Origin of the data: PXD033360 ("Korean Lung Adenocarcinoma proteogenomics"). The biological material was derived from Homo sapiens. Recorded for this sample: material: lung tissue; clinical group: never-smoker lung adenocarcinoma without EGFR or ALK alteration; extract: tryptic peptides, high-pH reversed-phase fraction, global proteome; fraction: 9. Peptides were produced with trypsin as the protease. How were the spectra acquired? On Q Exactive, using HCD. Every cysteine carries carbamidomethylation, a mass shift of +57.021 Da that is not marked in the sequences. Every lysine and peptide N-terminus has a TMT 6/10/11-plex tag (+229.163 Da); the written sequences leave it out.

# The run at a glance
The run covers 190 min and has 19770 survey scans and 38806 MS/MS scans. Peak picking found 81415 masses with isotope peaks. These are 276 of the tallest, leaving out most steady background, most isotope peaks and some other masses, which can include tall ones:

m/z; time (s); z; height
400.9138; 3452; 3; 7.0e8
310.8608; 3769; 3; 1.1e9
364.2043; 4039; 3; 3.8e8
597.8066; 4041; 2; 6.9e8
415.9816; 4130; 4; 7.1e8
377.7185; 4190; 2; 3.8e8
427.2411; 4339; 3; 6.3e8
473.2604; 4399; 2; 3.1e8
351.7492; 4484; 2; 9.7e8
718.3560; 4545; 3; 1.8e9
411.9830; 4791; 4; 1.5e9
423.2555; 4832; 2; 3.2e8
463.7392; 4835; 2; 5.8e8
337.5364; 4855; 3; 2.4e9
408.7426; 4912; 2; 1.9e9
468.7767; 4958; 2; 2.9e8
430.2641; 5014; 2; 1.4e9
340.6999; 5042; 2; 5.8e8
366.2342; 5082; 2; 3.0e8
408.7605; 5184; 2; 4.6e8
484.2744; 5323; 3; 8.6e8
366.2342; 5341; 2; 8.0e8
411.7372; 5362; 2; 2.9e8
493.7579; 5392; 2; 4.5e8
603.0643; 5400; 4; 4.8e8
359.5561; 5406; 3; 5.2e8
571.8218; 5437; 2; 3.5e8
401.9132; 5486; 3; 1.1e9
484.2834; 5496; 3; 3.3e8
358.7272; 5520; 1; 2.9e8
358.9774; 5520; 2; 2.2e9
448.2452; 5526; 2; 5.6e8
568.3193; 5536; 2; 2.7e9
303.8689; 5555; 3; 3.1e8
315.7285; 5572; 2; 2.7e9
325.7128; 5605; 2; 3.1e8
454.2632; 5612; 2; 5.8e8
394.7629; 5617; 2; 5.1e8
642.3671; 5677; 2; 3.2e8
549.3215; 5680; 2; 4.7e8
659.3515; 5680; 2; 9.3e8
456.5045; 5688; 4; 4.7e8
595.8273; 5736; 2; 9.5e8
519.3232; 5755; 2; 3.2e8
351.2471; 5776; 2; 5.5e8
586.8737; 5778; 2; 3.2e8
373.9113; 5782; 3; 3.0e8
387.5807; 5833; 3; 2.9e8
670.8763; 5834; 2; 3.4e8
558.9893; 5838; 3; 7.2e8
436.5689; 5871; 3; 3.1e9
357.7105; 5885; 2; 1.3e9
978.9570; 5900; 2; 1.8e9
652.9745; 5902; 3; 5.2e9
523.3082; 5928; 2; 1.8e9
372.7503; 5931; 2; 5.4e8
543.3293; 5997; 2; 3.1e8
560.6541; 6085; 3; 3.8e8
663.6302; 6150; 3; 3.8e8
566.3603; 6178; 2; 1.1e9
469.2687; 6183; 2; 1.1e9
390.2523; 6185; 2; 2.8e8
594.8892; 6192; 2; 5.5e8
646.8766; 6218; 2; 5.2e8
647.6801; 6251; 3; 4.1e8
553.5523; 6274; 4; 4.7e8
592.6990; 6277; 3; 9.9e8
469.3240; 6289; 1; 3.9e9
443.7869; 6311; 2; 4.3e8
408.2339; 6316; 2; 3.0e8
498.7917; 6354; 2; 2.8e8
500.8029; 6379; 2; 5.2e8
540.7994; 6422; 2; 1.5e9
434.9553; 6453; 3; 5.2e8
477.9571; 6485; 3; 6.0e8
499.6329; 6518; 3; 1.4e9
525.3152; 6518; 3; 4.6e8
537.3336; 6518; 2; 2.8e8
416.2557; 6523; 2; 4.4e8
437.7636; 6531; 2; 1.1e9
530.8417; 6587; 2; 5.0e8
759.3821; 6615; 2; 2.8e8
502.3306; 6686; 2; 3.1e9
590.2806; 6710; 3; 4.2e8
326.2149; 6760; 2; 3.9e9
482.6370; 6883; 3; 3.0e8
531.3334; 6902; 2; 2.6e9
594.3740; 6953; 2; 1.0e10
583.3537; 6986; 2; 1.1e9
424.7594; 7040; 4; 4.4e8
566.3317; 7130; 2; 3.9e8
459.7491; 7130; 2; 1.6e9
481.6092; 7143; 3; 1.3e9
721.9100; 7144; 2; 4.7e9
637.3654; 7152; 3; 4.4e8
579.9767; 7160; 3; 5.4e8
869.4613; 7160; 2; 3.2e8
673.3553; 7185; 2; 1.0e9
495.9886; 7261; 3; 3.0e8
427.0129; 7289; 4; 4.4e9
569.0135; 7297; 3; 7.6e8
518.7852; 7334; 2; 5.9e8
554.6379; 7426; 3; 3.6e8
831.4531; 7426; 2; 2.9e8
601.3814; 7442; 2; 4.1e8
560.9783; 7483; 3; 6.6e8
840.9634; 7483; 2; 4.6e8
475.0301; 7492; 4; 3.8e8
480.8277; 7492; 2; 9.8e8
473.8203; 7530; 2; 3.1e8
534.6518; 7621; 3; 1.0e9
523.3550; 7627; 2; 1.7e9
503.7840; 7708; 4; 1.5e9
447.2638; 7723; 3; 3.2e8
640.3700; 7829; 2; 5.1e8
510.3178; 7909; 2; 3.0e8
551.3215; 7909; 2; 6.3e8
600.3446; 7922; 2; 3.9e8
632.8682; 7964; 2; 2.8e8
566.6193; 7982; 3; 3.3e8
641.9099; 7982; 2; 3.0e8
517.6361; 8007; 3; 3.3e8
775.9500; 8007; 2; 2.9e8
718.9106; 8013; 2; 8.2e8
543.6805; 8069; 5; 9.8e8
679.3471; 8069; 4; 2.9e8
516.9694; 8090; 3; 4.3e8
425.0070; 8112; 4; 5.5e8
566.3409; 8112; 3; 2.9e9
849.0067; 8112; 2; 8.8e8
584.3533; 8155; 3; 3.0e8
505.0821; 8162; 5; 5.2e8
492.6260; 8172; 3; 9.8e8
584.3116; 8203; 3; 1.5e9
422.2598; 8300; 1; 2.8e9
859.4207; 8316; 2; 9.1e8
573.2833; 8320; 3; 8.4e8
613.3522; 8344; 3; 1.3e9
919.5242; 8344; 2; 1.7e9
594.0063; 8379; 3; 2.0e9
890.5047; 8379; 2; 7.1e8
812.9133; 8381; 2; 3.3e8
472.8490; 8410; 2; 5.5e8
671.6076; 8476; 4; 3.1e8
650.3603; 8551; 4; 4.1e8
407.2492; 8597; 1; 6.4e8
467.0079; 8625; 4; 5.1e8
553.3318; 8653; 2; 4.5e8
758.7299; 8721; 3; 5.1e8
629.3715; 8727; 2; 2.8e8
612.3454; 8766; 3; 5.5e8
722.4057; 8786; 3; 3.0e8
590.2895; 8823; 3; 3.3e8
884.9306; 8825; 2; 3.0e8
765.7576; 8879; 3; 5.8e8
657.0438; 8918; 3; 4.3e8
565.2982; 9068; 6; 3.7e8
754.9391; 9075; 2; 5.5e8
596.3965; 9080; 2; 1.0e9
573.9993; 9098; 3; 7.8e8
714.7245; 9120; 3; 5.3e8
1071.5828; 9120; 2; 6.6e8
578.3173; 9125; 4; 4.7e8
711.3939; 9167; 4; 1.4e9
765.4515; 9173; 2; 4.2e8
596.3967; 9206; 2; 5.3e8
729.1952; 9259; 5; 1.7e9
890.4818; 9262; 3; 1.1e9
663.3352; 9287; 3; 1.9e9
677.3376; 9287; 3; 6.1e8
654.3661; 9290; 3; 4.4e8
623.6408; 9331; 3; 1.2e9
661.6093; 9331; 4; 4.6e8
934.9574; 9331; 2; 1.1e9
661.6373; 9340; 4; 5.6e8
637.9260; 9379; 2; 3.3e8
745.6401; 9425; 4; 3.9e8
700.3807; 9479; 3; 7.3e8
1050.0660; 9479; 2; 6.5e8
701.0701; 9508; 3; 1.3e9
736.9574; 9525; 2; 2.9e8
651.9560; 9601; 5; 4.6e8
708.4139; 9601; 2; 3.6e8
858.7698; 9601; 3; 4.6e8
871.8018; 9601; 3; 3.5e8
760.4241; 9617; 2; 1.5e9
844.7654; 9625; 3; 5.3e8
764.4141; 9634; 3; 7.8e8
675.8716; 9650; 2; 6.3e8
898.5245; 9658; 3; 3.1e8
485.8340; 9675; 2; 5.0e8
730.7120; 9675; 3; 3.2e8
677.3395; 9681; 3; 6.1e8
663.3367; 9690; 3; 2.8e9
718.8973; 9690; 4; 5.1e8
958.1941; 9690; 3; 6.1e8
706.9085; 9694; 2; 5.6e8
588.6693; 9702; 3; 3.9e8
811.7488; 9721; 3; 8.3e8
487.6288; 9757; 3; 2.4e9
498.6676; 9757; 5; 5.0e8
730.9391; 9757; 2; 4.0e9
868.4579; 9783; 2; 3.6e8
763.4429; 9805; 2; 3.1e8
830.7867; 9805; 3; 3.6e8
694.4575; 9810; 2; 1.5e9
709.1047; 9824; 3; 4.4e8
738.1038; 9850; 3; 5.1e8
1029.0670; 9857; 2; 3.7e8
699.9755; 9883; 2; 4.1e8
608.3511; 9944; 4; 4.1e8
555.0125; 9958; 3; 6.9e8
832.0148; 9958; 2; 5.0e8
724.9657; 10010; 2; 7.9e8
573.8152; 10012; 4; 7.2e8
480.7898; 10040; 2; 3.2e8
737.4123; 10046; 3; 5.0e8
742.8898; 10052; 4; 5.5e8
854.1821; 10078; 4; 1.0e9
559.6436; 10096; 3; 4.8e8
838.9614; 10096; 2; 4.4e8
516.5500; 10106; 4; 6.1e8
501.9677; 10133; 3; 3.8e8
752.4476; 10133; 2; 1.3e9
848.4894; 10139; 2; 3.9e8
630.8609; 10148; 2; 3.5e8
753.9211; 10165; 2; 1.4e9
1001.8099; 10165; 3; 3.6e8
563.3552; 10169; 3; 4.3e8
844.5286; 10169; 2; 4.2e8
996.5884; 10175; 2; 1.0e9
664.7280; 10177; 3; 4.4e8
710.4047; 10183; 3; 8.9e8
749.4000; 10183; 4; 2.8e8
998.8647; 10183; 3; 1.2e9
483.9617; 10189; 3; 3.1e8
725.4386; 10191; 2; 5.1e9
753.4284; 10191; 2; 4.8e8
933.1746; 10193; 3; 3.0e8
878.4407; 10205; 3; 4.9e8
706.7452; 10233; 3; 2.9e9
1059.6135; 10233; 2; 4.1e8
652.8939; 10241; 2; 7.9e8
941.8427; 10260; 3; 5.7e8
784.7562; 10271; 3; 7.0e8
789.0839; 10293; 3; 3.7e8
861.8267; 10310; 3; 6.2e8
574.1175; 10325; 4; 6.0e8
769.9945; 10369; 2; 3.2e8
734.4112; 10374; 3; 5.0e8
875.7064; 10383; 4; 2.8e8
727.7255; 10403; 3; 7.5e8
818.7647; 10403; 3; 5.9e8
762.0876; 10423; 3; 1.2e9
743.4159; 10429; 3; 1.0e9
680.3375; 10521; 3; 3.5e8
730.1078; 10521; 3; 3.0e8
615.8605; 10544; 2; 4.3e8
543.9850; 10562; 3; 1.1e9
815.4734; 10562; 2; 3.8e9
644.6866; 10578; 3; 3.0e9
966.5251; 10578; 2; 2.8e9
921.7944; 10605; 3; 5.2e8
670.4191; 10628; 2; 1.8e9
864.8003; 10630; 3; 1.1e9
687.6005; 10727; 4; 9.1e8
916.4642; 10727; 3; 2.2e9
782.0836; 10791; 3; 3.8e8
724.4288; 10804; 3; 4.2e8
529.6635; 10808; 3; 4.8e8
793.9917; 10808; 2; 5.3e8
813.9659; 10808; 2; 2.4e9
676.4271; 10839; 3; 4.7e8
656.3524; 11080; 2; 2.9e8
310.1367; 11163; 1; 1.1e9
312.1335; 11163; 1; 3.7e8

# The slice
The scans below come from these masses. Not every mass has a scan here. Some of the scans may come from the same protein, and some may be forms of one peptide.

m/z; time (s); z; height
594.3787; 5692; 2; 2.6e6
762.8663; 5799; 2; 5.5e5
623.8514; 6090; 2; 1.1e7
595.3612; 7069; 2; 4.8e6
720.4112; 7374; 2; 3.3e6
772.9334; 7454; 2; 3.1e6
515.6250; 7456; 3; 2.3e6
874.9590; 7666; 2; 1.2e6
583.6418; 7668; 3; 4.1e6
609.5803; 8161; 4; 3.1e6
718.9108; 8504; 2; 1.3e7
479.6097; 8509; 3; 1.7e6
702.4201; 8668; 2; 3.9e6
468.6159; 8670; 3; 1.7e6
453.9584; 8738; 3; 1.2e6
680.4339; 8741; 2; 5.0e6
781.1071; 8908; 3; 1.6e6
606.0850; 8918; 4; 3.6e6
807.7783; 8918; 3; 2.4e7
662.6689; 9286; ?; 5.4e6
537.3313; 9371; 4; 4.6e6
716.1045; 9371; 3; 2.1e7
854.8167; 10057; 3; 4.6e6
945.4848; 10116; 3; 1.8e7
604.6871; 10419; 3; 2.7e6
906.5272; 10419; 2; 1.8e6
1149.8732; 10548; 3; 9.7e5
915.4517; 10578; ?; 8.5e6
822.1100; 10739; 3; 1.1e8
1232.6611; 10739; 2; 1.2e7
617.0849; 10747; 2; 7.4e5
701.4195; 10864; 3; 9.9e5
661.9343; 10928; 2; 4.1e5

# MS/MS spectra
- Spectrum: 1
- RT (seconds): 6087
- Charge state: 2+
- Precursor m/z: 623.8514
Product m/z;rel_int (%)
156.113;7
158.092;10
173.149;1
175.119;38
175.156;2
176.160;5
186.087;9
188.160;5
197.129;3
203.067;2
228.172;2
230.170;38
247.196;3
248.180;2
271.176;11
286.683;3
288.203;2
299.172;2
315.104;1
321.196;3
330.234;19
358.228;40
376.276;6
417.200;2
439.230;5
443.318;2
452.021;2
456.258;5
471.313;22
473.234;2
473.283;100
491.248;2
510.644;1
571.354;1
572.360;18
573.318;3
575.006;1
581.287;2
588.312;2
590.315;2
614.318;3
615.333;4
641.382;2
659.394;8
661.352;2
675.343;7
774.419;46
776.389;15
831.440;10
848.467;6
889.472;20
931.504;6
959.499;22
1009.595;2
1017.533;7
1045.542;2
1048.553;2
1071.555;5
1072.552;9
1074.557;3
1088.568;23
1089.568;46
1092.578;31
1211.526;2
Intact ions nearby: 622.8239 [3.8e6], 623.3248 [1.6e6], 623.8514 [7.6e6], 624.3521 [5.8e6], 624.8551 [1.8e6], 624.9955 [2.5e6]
Explained peaks: y1 (175.12); y2 (288.20); y4 (473.28); y5 (588.31); y6 (675.34); y7 (776.39); y8 (889.47); b1 (358.23); b2 (471.31); b3 (572.36); b4 (659.39); b5 (774.42); b6 (831.44); b7 (959.50); y1-NH3 (158.09); y2-NH3 (271.18); y4-NH3 (456.26); b4-H2O (641.38); a1 (330.23); a2 (443.32); a7 (931.50); precursor-NH3 2+ (615.33); internal GQ (186.09); internal SD (203.07); internal GQL (299.17); internal LTSD (417.20); tag ion (230.17)
Sequence: QLTSDGQLR, probability 0.99
From: Mitochondrial enolase superfamily member 1 (ENOSF1, Q7L5Y1)

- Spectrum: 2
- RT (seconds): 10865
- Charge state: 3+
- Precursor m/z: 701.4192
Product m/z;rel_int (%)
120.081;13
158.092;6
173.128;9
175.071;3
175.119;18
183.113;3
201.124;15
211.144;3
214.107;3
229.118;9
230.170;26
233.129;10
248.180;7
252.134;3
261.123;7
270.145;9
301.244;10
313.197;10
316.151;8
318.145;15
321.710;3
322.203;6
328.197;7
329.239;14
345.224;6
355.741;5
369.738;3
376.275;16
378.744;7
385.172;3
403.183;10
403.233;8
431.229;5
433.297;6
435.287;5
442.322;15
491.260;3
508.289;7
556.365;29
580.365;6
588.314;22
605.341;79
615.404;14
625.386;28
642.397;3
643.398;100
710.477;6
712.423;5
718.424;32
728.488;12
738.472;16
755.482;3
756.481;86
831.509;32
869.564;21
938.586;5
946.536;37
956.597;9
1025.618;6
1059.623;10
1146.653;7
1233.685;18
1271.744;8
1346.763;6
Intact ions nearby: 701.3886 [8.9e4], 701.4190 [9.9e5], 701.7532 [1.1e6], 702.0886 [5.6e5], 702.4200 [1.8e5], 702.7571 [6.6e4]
Explained peaks: y1 (175.12); y3 (345.22); y4 (508.29); y5 (605.34); y6 (718.42); y7 (831.51); y8 (946.54); y9 (1059.62); y10 (1146.65); y11 (1233.69); y12 (1346.76); b1 (329.24); b2 (442.32); b3 (556.37); b4 (643.40); b5 (756.48); b6 (869.56); b7 (956.60); b10 (1271.74); y1-NH3 (158.09); y3-NH3 (328.20); y4-NH3 (491.26); y5-NH3 (588.31); b4-H2O (625.39); b5-H2O (738.47); b7-H2O (938.59); b8-H2O (1025.62); a1 (301.24); a4 (615.40); a5 (728.49); internal SI-CO (173.13); internal SS (175.07); internal SI-H2O (183.11); internal SI (201.12); internal LP (211.14); internal LD (229.12); internal PY-CO (233.13); internal PY (261.12); internal SLD (316.15); internal PYG (318.15); internal SSLD (403.18); internal LPYG (431.23); tag ion (230.17)
Sequence: VLNSIISSLDLLPYGLR, probability 0.99
From: Ras GTPase-activating-like protein IQGAP2 (IQGAP2, Q13576)

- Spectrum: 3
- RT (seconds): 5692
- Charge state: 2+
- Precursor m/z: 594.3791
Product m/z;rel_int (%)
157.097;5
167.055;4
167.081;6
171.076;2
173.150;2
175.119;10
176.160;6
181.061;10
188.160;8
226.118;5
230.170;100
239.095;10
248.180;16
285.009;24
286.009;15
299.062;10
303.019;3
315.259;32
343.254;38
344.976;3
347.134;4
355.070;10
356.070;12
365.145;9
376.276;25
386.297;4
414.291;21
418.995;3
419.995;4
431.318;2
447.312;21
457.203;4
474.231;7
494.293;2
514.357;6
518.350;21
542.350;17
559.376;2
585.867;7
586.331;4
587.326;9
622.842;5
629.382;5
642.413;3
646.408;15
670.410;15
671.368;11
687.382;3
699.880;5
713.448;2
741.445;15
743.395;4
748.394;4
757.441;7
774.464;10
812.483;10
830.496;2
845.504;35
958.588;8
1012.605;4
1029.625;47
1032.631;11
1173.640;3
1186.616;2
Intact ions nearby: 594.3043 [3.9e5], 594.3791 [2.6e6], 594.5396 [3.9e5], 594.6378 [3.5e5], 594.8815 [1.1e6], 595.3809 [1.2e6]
Explained peaks: y1 (376.28); y2 (447.31); y3 (518.35); y4 (646.41); y5 (774.46); y6 (845.50); b1 (343.25); b2 (414.29); b3 (542.35); b4 (670.41); b5 (741.45); b6 (812.48); y4-NH3 (629.38); y5-NH3 (757.44); a1 (315.26); a2 (386.30); a3 (514.36); a4 (642.41); a5 (713.45); precursor-NH3 2+ (585.87); tag ion (230.17)
Sequence: IAQQAAK, probability 0.60; alternatively LAQQAAK, probability 0.35
These differ only by I and L, which have the same mass.
From: DNA repair protein RAD50 (RAD50, Q92878) (or a close relative)

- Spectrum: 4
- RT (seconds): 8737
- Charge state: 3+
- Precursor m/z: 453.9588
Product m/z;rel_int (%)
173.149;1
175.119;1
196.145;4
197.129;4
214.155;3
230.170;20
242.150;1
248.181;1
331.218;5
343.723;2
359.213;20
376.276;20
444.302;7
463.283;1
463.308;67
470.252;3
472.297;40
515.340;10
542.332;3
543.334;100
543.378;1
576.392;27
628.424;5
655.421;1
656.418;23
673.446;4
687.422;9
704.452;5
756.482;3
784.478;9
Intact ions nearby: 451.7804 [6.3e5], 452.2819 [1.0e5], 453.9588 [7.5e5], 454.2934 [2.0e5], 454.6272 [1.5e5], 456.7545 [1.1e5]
Explained peaks: y1 (376.28); y2 (463.31); y3 (576.39); y4 (704.45); b1 (359.21); b2 (472.30); b3 (543.33); b4 (656.42); b5 (784.48); y4-NH3 (687.42); y4-H2O 2+ (343.72); a1 (331.22); a2 (444.30); a3 (515.34); a4 (628.42); a5 (756.48); internal IQ-CO (214.16); internal IQ (242.15); tag ion (230.17)
Sequence: ELAIQISK, probability 0.99
From: Integrin alpha-1 (ITGA1, P56199)

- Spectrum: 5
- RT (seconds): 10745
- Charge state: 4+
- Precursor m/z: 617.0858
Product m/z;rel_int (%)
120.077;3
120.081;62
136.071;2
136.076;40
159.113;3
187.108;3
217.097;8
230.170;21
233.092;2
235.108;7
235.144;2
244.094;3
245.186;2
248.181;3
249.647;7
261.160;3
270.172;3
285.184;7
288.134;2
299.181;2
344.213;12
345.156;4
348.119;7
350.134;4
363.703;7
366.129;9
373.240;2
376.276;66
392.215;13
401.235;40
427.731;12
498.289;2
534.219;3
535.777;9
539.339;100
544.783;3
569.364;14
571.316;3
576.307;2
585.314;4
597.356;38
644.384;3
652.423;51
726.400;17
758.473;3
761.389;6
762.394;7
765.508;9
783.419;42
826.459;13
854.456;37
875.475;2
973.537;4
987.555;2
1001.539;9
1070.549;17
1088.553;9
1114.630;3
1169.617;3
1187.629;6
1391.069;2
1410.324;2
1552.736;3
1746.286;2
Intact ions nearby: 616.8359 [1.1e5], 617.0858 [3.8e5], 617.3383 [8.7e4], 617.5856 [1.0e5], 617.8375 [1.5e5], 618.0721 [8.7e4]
Explained peaks: y1 (376.28); y2 (539.34); y2 2+ (270.17); y3 (652.42); y4 (765.51); y7 (1114.63); b1 (344.21); b2 (401.24); b3 (498.29); b4 (597.36); b5 (726.40); b6 (783.42); b7 (854.46); b9 (1088.55); b10 (1187.63); b13 (1552.74); b9-H2O (1070.55); b10-H2O (1169.62); a2 (373.24); a4 (569.36); a7 (826.46); internal SV-CO (159.11); internal SV (187.11); internal FS-H2O (217.10); internal FS (235.11); internal FL (261.16); internal YSD-H2O (348.12); internal SDF (350.13); internal YSD (366.13); F immonium (120.08); Y immonium (136.08); tag ion (230.17)
Sequence: NGPVEGAFSVYSDFLLYK isolated at M+1, probability 0.99
From: Cathepsin B (CTSB, P07858)

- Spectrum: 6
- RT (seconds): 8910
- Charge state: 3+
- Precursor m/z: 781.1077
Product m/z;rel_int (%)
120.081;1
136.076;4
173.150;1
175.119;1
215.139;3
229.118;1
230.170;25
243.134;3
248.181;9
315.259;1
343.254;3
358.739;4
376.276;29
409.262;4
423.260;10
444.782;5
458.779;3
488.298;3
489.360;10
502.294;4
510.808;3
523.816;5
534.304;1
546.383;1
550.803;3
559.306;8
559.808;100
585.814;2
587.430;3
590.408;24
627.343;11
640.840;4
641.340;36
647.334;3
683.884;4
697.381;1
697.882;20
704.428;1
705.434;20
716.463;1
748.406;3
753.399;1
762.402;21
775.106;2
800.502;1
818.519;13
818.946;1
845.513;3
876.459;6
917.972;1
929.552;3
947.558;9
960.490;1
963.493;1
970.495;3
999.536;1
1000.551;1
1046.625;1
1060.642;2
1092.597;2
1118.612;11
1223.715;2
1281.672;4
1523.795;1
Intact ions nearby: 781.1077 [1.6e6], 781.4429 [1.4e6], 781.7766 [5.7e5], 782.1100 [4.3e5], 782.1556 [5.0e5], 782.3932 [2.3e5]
Explained peaks: y1 (376.28); y2 (489.36); y3 (590.41); y4 (705.43); y5 (818.52); y6 (947.56); y7 (1060.64); y8 (1223.72); b1 (587.43); b2 (716.46); b2 2+ (358.74); b3 (845.51); b3 2+ (423.26); b4 2+ (458.78); b5 2+ (502.29); b6 (1118.61); b6 2+ (559.81); b7 (1281.67); b7 2+ (641.34); b8 2+ (697.88); b9 (1523.80); b9 2+ (762.40); b10 2+ (818.95); b11 2+ (876.46); y5-H2O (800.50); y6-H2O (929.55); b6-H2O 2+ (550.80); b9-H2O 2+ (753.40); b12-H2O 2+ (917.97); precursor-H2O 3+ (775.11); internal TI (215.14); internal LD (229.12); internal LE (243.13); Y immonium (136.08); tag ion (230.17)
Sequence: KEEASDYLELDTIK, probability 0.99
From: Endoplasmin (HSP90B1, P14625)

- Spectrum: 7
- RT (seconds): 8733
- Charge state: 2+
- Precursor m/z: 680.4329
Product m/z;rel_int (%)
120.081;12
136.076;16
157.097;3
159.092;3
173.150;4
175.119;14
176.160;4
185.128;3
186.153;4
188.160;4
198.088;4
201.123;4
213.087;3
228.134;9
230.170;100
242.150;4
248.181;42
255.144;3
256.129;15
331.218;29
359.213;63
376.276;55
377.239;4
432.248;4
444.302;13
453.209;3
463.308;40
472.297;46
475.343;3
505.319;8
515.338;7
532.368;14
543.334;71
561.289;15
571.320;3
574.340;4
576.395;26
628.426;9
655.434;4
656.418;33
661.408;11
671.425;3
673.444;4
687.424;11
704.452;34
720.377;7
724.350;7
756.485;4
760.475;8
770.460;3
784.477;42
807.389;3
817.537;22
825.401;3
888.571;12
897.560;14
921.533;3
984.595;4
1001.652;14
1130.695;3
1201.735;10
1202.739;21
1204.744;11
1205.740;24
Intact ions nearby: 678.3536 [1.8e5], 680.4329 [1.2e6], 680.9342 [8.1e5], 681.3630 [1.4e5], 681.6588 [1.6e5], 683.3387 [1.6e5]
Same neutral mass as scan 4, at another charge and at about the same time. Shared peaks include that scan's b2, b3, b4, b5, y1, y2, y3 and y4.
Explained peaks: y1 (376.28); y2 (463.31); y3 (576.40); y4 (704.45); y5 (817.54); y6 (888.57); y7 (1001.65); b1 (359.21); b2 (472.30); b3 (543.33); b4 (656.42); b5 (784.48); b6 (897.56); b7 (984.60); y4-NH3 (687.42); a1 (331.22); a2 (444.30); a3 (515.34); a4 (628.43); a5 (756.49); precursor-H2O 2+ (671.43); internal LA (185.13); internal IS (201.12); internal IQ (242.15); tag ion (230.17)
Sequence: ELAIQISK, probability 0.99
From: Integrin alpha-1 (ITGA1, P56199)

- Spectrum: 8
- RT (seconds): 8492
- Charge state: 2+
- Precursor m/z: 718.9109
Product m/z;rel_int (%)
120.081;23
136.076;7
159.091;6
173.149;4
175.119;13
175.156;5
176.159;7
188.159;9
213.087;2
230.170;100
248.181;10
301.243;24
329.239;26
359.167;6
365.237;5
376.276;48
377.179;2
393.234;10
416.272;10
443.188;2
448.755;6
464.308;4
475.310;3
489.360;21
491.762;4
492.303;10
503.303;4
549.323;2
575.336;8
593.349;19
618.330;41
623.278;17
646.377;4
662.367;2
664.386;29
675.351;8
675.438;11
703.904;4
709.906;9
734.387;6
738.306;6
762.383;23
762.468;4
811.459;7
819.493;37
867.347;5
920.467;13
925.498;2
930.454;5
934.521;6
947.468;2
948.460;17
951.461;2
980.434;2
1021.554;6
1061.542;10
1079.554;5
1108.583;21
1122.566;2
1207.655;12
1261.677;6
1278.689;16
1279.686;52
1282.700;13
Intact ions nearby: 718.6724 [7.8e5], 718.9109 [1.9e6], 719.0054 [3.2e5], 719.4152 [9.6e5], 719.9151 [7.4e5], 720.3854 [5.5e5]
Explained peaks: y1 (376.28); y2 (489.36); y3 (675.44); y4 (762.47); y5 (819.49); y6 (934.52); y7 (1021.55); y8 (1108.58); b1 (329.24); b2 (416.27); b3 (503.30); b4 (618.33); b5 (675.35); b6 (762.38); b7 (948.46); b8 (1061.54); b7-H2O (930.45); a1 (301.24); a3 (475.31); a6 (734.39); a7 (920.47); precursor-H2O 2+ (709.91); W immonium (159.09); tag ion (230.17)
Sequence: VSSDGSWLK, probability 0.99
From: Ras GTPase-activating-like protein IQGAP2 (IQGAP2, Q13576)

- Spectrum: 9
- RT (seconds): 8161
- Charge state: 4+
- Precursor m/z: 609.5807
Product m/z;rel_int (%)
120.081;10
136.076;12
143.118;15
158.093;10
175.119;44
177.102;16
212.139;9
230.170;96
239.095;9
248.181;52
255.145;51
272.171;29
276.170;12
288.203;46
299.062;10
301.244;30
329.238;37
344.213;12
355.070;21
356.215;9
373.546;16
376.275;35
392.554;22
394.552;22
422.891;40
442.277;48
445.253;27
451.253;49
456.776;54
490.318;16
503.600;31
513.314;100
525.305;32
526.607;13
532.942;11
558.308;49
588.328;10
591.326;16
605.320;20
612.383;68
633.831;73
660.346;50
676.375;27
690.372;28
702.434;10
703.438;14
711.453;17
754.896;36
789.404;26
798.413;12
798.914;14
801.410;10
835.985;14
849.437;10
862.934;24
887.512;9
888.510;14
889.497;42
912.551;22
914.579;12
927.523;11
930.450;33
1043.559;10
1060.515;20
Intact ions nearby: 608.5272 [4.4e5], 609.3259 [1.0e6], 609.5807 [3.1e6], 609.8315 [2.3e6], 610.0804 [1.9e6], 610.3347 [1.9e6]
Explained peaks: y1 (175.12); y2 (272.17); y4 (442.28); y5 (513.31); y6 (612.38); y7 (711.45); y9 (927.52); b6 (912.55); b6 2+ (456.78); b7 2+ (525.31); b8 2+ (605.32); b9 2+ (633.83); b9 3+ (422.89); b10 2+ (690.37); b11 2+ (754.90); b11 3+ (503.60); b12 2+ (798.41); b13 2+ (862.93); y1-NH3 (158.09); y2-NH3 (255.15); b12-H2O 2+ (789.40); tag ion (230.17); b12 2+ isotope (798.91)
Sequence: ILRGQDHCGIESEVVAGIPR, probability 0.99
From: Cathepsin B (CTSB, P07858)
Probably mixed in: NVDWGEIR/2 at m/z 609.33, with y2 (288.20); b3 (558.31); y5 (660.35); b5 (801.41); b6 (930.45)

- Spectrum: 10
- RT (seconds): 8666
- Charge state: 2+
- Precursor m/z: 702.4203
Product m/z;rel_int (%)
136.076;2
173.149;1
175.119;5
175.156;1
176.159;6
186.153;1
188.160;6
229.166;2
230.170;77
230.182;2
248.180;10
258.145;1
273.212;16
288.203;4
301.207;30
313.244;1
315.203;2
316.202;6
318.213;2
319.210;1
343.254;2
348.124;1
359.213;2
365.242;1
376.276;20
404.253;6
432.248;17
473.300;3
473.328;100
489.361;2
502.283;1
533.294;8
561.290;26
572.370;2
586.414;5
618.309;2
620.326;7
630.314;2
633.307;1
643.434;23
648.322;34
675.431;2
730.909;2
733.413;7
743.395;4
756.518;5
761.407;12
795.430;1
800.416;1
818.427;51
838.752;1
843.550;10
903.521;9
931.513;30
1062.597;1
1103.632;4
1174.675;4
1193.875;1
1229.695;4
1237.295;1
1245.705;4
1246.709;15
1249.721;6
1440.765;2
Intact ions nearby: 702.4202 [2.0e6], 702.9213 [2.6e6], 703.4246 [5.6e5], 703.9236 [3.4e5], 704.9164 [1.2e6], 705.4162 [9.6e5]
Explained peaks: y1 (376.28); y2 (473.33); y3 (586.41); y4 (643.43); y5 (756.52); y6 (843.55); y8 (1103.63); b1 (301.21); b2 (432.25); b3 (561.29); b4 (648.32); b5 (761.41); b6 (818.43); b7 (931.51); b4-H2O (630.31); b5-H2O (743.40); b6-H2O (800.42); a1 (273.21); a2 (404.25); a3 (533.29); a4 (620.33); a5 (733.41); a7 (903.52); internal SIG (258.15); internal MES (348.12); tag ion (230.17)
Sequence: AMESIGLPK, probability 0.99
From: Ras GTPase-activating-like protein IQGAP2 (IQGAP2, Q13576)

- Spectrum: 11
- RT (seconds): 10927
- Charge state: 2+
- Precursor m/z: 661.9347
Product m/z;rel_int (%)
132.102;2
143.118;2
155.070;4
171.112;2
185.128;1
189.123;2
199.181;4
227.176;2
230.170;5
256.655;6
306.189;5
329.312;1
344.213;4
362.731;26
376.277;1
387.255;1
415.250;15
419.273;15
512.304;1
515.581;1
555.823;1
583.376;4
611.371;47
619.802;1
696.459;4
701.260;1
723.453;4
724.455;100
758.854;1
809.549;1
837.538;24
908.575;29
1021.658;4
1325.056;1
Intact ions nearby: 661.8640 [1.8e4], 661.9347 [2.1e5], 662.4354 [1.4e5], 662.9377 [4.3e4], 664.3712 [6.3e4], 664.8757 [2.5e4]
Explained peaks: y1 (132.10); y2 (189.12); b1 (344.21); b2 (415.25); b3 (512.30); b4 (611.37); b5 (724.46); b6 (837.54); b7 (908.58); b8 (1021.66); y2-H2O (171.11); a2 (387.26); a4 (583.38); a5 (696.46); a6 (809.55); internal LA (185.13); internal LL-CO (199.18); internal LL (227.18); tag ion (230.17)
Sequence: NAPVLLALLGI, probability 0.99
From: Glucose-6-phosphate isomerase (GPI, P06744)

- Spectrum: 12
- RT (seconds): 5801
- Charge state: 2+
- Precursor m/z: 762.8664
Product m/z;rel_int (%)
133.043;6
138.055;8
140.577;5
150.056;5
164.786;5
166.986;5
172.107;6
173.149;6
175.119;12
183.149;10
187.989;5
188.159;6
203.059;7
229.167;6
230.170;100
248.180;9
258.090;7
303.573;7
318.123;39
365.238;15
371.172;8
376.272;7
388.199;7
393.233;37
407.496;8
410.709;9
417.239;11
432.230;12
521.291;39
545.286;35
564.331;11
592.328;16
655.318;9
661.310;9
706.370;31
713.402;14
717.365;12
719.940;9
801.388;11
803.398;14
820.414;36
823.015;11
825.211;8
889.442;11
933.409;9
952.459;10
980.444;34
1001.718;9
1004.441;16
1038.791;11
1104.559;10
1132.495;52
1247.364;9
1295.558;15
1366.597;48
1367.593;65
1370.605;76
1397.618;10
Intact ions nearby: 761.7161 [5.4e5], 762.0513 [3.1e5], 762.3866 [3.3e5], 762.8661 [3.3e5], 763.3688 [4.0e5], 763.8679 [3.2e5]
Explained peaks: y1 (175.12); y4 (545.29); y7 (933.41); y8 (1004.44); y9 (1132.50); b1 (393.23); b2 (521.29); b3 (592.33); b4 (706.37); b5 (820.41); b6 (980.44); y2-NH3 (318.12); a1 (365.24); a3 (564.33); internal CPI (371.17); C(cam) immonium (133.04); tag ion (230.17)
Sequence: YQANNCPICR, probability 0.99
From: E3 ubiquitin-protein ligase MGRN1 (MGRN1, O60291) (or a close relative)

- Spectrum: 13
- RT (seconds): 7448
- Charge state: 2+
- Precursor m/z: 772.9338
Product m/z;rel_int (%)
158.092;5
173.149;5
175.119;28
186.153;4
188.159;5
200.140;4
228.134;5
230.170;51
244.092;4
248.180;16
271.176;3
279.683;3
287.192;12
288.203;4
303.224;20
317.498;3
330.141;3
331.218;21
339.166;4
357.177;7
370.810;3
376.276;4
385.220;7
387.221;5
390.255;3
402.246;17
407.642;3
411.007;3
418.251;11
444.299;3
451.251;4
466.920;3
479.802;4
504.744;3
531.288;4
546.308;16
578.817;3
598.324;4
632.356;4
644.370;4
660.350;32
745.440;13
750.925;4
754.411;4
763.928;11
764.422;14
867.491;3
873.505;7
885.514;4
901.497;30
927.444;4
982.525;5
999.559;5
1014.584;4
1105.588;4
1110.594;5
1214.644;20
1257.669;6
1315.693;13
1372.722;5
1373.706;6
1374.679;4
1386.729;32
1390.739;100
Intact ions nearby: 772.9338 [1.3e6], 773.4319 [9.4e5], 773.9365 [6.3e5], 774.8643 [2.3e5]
Explained peaks: y1 (175.12); y2 (288.20); y3 (402.25); y4 (531.29); y5 (644.37); y7 (885.51); y8 (999.56); y10 (1214.64); b1 (331.22); b2 (418.25); b3 (546.31); b4 (660.35); b6 (901.50); b7 (1014.58); b9 (1257.67); y1-NH3 (158.09); y2-NH3 (271.18); y3-NH3 (385.22); y8-NH3 (982.53); y9-NH3 (1110.59); a1 (303.22); a2 (390.26); a4 (632.36); a6 (873.51); precursor-H2O 2+ (763.93); precursor-NH3 2+ (764.42); internal NL-CO (200.14); internal NL (228.13); internal EN (244.09); internal SQN (330.14); internal LEN-H2O (339.17); internal LEN (357.18); tag ion (230.17)
Sequence: TSQNLQLENLR, probability 0.99
From: HLA class II histocompatibility antigen gamma chain (CD74, P04233)

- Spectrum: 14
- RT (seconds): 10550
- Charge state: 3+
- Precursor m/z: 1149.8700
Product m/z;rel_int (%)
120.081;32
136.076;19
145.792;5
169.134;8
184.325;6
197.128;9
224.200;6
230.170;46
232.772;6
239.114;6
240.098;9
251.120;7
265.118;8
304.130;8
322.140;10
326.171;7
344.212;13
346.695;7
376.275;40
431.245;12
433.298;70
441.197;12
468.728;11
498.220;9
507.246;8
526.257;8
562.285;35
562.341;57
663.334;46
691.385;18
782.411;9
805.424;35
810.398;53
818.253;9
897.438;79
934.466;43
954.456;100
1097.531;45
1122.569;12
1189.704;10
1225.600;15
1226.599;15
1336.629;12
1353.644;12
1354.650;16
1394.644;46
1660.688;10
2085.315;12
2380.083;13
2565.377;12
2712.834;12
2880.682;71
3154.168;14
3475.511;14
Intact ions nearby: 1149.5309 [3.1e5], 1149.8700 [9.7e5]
Explained peaks: y1 (376.28); y2 (433.30); y3 (562.34); y4 (691.39); y5 (805.42); y6 (934.47); y7 (1097.53); y8 (1225.60); y9 (1353.64); b1 (344.21); b2 (431.25); b3 (562.29); b4 (663.33); b5 (810.40); b6 (897.44); b7 (954.46); b11 (1394.64); y9-NH3 (1336.63); a5 (782.41); internal PV-CO (169.13); internal PV (197.13); internal YT (265.12); internal GYT-H2O (304.13); internal GYT (322.14); internal PVE (326.17); internal PVED (441.20); F immonium (120.08); Y immonium (136.08); tag ion (230.17); y8 isotope (1226.60); y9 isotope (1354.65)
Sequence: NSMTFSGPVEDMFGYTVQQYENEEGK isolated at M+2, probability 0.98
From: Integrin alpha-1 (ITGA1, P56199)

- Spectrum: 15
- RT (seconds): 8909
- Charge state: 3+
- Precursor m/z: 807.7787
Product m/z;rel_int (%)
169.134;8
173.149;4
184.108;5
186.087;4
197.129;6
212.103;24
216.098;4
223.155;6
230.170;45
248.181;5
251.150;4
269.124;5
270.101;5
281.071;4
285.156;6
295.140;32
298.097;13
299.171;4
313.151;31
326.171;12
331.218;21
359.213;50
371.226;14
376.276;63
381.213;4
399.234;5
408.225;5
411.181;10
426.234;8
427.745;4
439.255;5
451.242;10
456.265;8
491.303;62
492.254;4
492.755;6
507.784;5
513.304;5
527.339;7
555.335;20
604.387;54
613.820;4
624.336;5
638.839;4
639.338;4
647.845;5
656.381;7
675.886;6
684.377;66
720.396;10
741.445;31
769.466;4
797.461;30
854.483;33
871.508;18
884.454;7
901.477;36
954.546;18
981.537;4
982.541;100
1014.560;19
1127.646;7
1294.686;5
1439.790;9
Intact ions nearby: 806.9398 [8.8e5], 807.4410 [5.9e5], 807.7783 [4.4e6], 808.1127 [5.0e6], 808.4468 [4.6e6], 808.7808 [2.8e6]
Explained peaks: y1 (376.28); y2 (491.30); y3 (604.39); y4 (741.45); y4 2+ (371.23); y5 (901.48); y5 2+ (451.24); y6 (1014.56); y6 2+ (507.78); y7 (1127.65); y10 (1439.79); y10 2+ (720.40); b1 (359.21); b2 (456.27); b3 (555.34); b4 (684.38); b5 (797.46); b6 (854.48); b7 (982.54); b10 (1294.69); y5-NH3 (884.45); a1 (331.22); a3 (527.34); a4 (656.38); a5 (769.47); a7 (954.55); internal PV-CO (169.13); internal PN-CO (184.11); internal GQ (186.09); internal PV (197.13); internal PN (212.10); internal NT (216.10); internal HI-CO (223.16); internal HI (251.15); internal CH-CO (270.10); internal PNT-H2O (295.14); internal CH (298.10); internal LGQ (299.17); internal PNT (313.15); internal PVE (326.17); internal ICH (411.18); internal PNTL (426.23); internal PVEL (439.26); internal PVELGQ (624.34); tag ion (230.17)
Sequence: EPVELGQPNTLICHIDK, probability 0.99
From: HLA class II histocompatibility antigen, DP alpha 1 chain (HLA-DPA1, P20036)

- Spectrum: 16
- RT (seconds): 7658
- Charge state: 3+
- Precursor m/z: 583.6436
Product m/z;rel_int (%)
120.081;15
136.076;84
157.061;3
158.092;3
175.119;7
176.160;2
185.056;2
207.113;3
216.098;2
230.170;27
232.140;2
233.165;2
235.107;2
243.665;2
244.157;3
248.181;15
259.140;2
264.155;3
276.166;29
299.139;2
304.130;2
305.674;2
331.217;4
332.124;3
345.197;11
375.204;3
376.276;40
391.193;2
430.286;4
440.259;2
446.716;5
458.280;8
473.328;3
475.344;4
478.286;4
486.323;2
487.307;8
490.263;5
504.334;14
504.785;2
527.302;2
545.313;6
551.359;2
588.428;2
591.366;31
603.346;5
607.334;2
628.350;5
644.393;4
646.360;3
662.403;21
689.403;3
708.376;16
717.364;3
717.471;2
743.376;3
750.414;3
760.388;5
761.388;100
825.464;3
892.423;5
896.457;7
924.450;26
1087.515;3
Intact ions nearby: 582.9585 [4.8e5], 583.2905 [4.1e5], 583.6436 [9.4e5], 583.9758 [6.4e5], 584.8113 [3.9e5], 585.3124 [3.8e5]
Explained peaks: y1 (376.28); y2 (504.33); y3 (591.37); y4 (662.40); y5 (825.46); b1 (345.20); b2 (458.28); b3 (545.31); b4 (646.36); b5 (761.39); b6 (924.45); b7 (1087.52); y2-H2O (486.32); y2-NH3 (487.31); y2-NH3 2+ (244.16); y4-H2O (644.39); b3-H2O (527.30); b4-H2O (628.35); b5-H2O (743.38); a2 (430.29); a6 (896.46); internal YA-CO (207.11); internal SQ (216.10); internal YA (235.11); Y immonium (136.08); tag ion (230.17)
Sequence: DISTN[Deamidated]YYASQK, probability 0.99
From: Endoplasmin (HSP90B1, P14625)

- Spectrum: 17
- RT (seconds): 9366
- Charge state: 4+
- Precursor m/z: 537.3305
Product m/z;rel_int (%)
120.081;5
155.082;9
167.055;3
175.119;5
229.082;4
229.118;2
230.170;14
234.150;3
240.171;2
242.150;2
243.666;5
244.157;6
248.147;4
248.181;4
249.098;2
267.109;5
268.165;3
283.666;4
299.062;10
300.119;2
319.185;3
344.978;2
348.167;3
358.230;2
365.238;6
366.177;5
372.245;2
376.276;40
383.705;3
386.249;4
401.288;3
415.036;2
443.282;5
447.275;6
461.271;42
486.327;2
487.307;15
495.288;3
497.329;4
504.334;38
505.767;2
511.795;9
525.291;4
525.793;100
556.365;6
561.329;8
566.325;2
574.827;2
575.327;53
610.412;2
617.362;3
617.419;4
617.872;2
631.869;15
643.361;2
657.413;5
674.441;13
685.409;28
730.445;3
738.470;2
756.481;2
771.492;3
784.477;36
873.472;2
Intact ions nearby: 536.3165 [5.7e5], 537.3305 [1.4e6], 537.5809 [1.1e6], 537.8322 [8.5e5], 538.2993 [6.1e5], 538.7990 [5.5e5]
Explained peaks: y1 (376.28); y2 (504.33); y3 (617.42); y4 (674.44); y5 (771.49); y5 2+ (386.25); b2 (372.25); b3 (443.28); b4 (556.37); b5 (685.41); b6 (784.48); b7 2+ (461.27); b8 2+ (525.79); b9 2+ (575.33); b10 2+ (631.87); y2-H2O (486.33); y2-NH3 (487.31); y2-NH3 2+ (244.16); y4-NH3 (657.41); b9-H2O 2+ (566.33); a6 (756.48); internal PG (155.08); internal EV (229.12); internal LQ (242.15); internal HE-H2O (249.10); internal HE (267.11); internal LPG (268.17); internal EVH-H2O (348.17); internal EVH (366.18); tag ion (230.17)
Sequence: AAAIEVHEVLLPGLQK, probability 0.99
From: Fumarate hydratase, mitochondrial (FH, P07954)

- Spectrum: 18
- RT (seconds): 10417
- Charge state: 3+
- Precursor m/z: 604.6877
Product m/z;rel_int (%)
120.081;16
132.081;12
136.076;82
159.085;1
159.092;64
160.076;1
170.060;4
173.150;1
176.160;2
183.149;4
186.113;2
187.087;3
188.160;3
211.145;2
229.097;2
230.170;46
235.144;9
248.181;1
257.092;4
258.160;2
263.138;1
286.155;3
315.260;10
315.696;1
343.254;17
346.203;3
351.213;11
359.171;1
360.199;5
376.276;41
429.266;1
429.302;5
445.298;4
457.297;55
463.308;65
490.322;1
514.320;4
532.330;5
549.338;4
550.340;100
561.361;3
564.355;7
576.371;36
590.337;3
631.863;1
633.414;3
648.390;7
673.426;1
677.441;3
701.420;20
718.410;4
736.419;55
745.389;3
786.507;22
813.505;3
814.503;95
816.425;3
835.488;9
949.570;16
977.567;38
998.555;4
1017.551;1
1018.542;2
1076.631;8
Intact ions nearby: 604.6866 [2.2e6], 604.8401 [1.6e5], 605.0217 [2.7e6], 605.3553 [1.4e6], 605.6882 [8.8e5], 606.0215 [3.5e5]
Explained peaks: y1 (376.28); y2 (463.31); y3 (550.34); y4 (736.42); y5 (835.49); y6 (998.56); b1 (343.25); b2 (457.30); b4 (701.42); b5 (814.50); b6 (977.57); b7 (1076.63); y2-H2O (445.30); y3-H2O (532.33); y4-H2O (718.41); y4-NH3 2+ (360.20); a1 (315.26); a2 (429.30); a3 (576.37); a4 (673.43); a5 (786.51); a6 (949.57); internal PI-CO (183.15); internal PI (211.15); internal YV-CO (235.14); internal VW-CO (258.16); internal YV (263.14); internal VW (286.16); internal NFP (359.17); F immonium (120.08); Y immonium (136.08); W immonium (159.09); tag ion (230.17)
Sequence: INFPIYVWSSK, probability 0.99
From: Endoplasmin (HSP90B1, P14625)

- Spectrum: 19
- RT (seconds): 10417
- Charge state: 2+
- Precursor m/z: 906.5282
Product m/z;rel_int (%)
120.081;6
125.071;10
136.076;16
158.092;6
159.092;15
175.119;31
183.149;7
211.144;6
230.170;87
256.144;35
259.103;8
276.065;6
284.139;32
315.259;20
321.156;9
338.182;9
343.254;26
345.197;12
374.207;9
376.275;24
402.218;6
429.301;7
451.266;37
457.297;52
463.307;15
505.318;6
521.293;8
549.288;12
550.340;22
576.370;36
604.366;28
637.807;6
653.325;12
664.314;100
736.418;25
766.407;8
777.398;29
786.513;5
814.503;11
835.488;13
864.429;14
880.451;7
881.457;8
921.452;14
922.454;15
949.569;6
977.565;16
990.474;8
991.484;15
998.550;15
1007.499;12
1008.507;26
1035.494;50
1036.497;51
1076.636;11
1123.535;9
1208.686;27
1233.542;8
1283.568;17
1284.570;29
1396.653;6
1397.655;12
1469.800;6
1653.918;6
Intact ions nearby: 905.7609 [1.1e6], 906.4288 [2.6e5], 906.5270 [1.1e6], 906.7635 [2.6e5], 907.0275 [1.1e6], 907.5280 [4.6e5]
Same neutral mass as scan 18, at another charge and at about the same time. Shared peaks include scan 18's b6, b7, y1, y2, y3, y4, y5 and y6.
Explained peaks: y1 (376.28); y2 (463.31); y3 (550.34); y4 (736.42); y5 (835.49); y6 (998.55); y8 (1208.69); y10 (1469.80); b1 (343.25); b2 (457.30); b3 (604.37); b5 (814.50); b6 (977.57); b7 (1076.64); a1 (315.26); a2 (429.30); a3 (576.37); a5 (786.51); a6 (949.57); internal PIY (374.21); F immonium (120.08); Y immonium (136.08); W immonium (159.09); tag ion (230.17)
Sequence: INFPIYVWSSK, probability 0.99
From: Endoplasmin (HSP90B1, P14625)

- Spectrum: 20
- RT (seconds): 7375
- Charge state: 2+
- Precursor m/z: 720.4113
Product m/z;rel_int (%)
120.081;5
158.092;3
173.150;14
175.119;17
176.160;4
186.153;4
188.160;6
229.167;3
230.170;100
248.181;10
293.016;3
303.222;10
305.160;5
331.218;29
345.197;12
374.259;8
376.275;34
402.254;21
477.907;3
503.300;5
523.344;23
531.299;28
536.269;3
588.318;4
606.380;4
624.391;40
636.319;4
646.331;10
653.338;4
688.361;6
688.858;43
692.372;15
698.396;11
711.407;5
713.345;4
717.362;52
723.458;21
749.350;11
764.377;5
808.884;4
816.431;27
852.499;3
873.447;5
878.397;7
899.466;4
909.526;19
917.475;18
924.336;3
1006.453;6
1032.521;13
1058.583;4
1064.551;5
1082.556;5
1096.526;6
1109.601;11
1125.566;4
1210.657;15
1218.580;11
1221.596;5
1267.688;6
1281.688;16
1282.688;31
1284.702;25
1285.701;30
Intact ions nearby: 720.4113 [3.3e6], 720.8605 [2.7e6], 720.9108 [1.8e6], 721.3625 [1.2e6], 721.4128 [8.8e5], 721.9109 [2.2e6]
Explained peaks: y1 (376.28); y2 (523.34); y3 (624.39); y4 (723.46); y5 (852.50); y6 (909.53); y8 (1109.60); b1 (331.22); b2 (402.25); b3 (531.30); b4 (588.32); b5 (717.36); b6 (816.43); b7 (917.48); b8 (1064.55); y3-H2O (606.38); b7-H2O (899.47); a1 (303.22); a2 (374.26); a3 (503.30); precursor-H2O 2+ (711.41); F immonium (120.08); tag ion (230.17)
Sequence: TAEGEVTFK, probability 0.99
From: Endoplasmin (HSP90B1, P14625) (or a close relative)

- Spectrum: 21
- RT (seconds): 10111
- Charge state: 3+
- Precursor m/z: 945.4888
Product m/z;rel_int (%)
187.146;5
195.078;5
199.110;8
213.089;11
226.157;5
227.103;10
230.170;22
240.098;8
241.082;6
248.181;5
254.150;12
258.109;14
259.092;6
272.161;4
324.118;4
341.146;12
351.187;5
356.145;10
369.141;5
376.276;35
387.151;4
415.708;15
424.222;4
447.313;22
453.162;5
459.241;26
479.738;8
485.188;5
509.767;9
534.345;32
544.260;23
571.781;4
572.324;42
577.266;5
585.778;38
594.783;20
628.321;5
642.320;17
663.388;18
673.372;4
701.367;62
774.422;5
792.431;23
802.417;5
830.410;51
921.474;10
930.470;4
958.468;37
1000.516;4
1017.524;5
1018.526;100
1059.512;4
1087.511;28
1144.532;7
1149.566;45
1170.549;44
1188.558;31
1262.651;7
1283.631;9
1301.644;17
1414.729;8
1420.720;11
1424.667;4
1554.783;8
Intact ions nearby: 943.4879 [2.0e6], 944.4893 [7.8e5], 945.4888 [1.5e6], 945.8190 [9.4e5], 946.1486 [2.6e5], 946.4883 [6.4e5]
Explained peaks: y1 (376.28); y2 (447.31); y3 (534.35); y4 (663.39); y5 (792.43); y6 (921.47); y7 (1018.53); y7 2+ (509.77); y8 (1149.57); y9 (1262.65); y11 (1420.72); b2 (459.24); b3 (572.32); b4 (701.37); b5 (830.41); b6 (958.47); b7 (1087.51); b8 (1188.56); b9 (1301.64); b10 (1414.73); y5-H2O (774.42); y7-H2O (1000.52); b8-H2O (1170.55); b9-H2O (1283.63); b12-H2O (1554.78); a4 (673.37); a5 (802.42); a6 (930.47); a7 (1059.51); internal PE-CO (199.11); internal PE (227.10); internal EQ-H2O (240.10); internal EE-H2O (241.08); internal LGT-H2O (254.15); internal EQ (258.11); internal EE (259.09); internal LGT (272.16); internal PEE (356.15); internal EEQ-H2O (369.14); internal EEQ (387.15); internal PEEE (485.19); tag ion (230.17)
Sequence: NDIEEQETLLGTIMPEEESAK, probability 0.99
From: DNA repair protein RAD50 (RAD50, Q92878)

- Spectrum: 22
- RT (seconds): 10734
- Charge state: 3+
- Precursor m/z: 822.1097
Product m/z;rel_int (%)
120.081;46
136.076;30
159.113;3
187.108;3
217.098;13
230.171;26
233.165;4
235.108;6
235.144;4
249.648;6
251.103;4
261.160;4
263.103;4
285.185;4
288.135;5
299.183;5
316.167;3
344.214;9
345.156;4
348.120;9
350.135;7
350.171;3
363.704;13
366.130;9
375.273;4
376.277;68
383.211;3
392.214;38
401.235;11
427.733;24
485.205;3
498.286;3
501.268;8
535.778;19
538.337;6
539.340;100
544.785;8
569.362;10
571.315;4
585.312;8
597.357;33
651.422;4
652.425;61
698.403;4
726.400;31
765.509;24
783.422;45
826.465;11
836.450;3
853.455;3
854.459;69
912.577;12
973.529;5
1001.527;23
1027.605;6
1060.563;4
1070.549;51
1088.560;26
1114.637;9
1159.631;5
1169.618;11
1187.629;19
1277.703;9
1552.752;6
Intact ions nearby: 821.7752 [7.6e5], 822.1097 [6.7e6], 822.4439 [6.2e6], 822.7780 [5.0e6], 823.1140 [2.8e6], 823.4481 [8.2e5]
Explained peaks: y1 (376.28); y2 (539.34); y3 (652.43); y4 (765.51); y5 (912.58); y6 (1027.61); y7 (1114.64); y8 (1277.70); b1 (344.21); b2 (401.24); b3 (498.29); b4 (597.36); b5 (726.40); b6 (783.42); b7 (854.46); b8 (1001.53); b9 (1088.56); b10 (1187.63); b13 (1552.75); b7-H2O (836.45); b9-H2O (1070.55); b10-H2O (1169.62); a4 (569.36); a5 (698.40); a7 (826.47); a8 (973.53); a9 (1060.56); a10 (1159.63); internal SV-CO (159.11); internal SV (187.11); internal FS-H2O (217.10); internal FL-CO (233.17); internal FS (235.11); internal YS (251.10); internal FL (261.16); internal DF (263.10); internal YSD-H2O (348.12); internal SDF (350.14); internal SVY (350.17); internal YSD (366.13); F immonium (120.08); Y immonium (136.08); tag ion (230.17)
Sequence: NGPVEGAFSVYSDFLLYK, probability 0.99
From: Cathepsin B (CTSB, P07858)

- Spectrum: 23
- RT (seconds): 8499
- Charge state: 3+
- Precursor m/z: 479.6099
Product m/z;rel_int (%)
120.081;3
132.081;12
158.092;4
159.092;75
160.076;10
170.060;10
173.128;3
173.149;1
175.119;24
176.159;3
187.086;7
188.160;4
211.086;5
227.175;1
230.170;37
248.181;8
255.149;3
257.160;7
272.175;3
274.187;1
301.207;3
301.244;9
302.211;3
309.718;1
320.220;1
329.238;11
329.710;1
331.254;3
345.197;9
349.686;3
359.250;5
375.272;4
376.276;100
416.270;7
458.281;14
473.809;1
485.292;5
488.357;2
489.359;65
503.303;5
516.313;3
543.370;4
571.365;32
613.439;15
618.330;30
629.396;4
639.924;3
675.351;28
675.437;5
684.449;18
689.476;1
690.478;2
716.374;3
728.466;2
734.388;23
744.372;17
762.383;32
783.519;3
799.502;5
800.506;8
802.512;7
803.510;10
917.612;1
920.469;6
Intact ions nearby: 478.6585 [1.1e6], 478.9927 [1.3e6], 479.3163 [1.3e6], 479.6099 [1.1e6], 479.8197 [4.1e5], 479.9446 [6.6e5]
Same neutral mass as scan 8, in a different charge state and at about the same time. Shared peaks include scan 8's b2, b3, b4, b5, b6, y1, y2 and y3.
Explained peaks: y1 (376.28); y2 (489.36); y3 (675.44); b1 (329.24); b2 (416.27); b3 (503.30); b4 (618.33); b5 (675.35); b6 (762.38); y1-NH3 (359.25); y3-NH3 2+ (329.71); b3-H2O (485.29); b6-H2O (744.37); a1 (301.24); a6 (734.39); W immonium (159.09); tag ion (230.17)
Sequence: VSSDGSWLK, probability 0.99
From: Ras GTPase-activating-like protein IQGAP2 (IQGAP2, Q13576)

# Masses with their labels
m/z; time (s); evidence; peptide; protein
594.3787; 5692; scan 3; IAQQAAK (I or L uncertain); RAD50 (or a close relative)
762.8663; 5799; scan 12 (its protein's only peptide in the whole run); YQANNCPICR; MGRN1 (or a close relative) (rests on one peptide)
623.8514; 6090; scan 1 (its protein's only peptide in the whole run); QLTSDGQLR; ENOSF1 (rests on one peptide)
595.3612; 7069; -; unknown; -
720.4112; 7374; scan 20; TAEGEVTFK; HSP90B1 (or a close relative)
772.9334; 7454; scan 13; TSQNLQLENLR; CD74
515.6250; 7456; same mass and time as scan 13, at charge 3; TSQNLQLENLR; CD74
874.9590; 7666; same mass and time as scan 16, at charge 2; DISTN[Deamidated]YYASQK; HSP90B1
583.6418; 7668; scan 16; DISTN[Deamidated]YYASQK; HSP90B1
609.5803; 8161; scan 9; ILRGQDHCGIESEVVAGIPR; CTSB
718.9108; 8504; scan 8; VSSDGSWLK; IQGAP2
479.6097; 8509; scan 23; VSSDGSWLK; IQGAP2
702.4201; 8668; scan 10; AMESIGLPK; IQGAP2
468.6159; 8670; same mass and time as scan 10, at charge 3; AMESIGLPK; IQGAP2
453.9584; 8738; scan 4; ELAIQISK; ITGA1
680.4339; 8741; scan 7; ELAIQISK; ITGA1
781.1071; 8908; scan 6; KEEASDYLELDTIK; HSP90B1
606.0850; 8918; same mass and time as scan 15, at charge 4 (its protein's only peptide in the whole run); EPVELGQPNTLICHIDK; HLA-DPA1 (rests on one peptide)
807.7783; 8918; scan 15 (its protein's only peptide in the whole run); EPVELGQPNTLICHIDK; HLA-DPA1 (rests on one peptide)
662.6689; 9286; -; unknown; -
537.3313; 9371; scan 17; AAAIEVHEVLLPGLQK; FH
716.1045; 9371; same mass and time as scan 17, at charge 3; AAAIEVHEVLLPGLQK; FH
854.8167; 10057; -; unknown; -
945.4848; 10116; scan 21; NDIEEQETLLGTIMPEEESAK; RAD50
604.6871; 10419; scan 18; INFPIYVWSSK; HSP90B1
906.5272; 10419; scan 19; INFPIYVWSSK; HSP90B1
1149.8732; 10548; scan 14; NSMTFSGPVEDMFGYTVQQYENEEGK isolated at M+2; ITGA1
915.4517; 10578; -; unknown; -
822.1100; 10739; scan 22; NGPVEGAFSVYSDFLLYK; CTSB
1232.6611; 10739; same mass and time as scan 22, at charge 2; NGPVEGAFSVYSDFLLYK; CTSB
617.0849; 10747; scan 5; NGPVEGAFSVYSDFLLYK isolated at M+1; CTSB
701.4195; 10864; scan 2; VLNSIISSLDLLPYGLR; IQGAP2
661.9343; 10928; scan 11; NAPVLLALLGI; GPI

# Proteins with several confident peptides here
- Scans 2, 8, 10 and 23: 3 peptides of Ras GTPase-activating-like protein IQGAP2 (IQGAP2, Q13576). These scans cover residues 119-127, 594-602 and 1058-1074 of its 1575 residues.
- Scans 3 and 21: 2 peptides of DNA repair protein RAD50 (RAD50, Q92878). These scans cover residues 766-786 and 809-815 of its 1312 residues. 1 of the peptides could also come from a close relative.
- Scans 4, 7 and 14: 2 peptides of Integrin alpha-1 (ITGA1, P56199). These scans cover residues 35-60 and 1126-1133 of its 1179 residues.
- Scans 5, 9 and 22: 2 peptides of Cathepsin B (CTSB, P07858). These scans cover residues 246-263 and 312-331 of its 339 residues.
- Scans 6, 16, 18, 19 and 20: 4 peptides of Endoplasmin (HSP90B1, P14625). These scans cover residues 252-265, 275-285, 376-384 and 672-682 of its 803 residues. 1 of the peptides could also come from a close relative.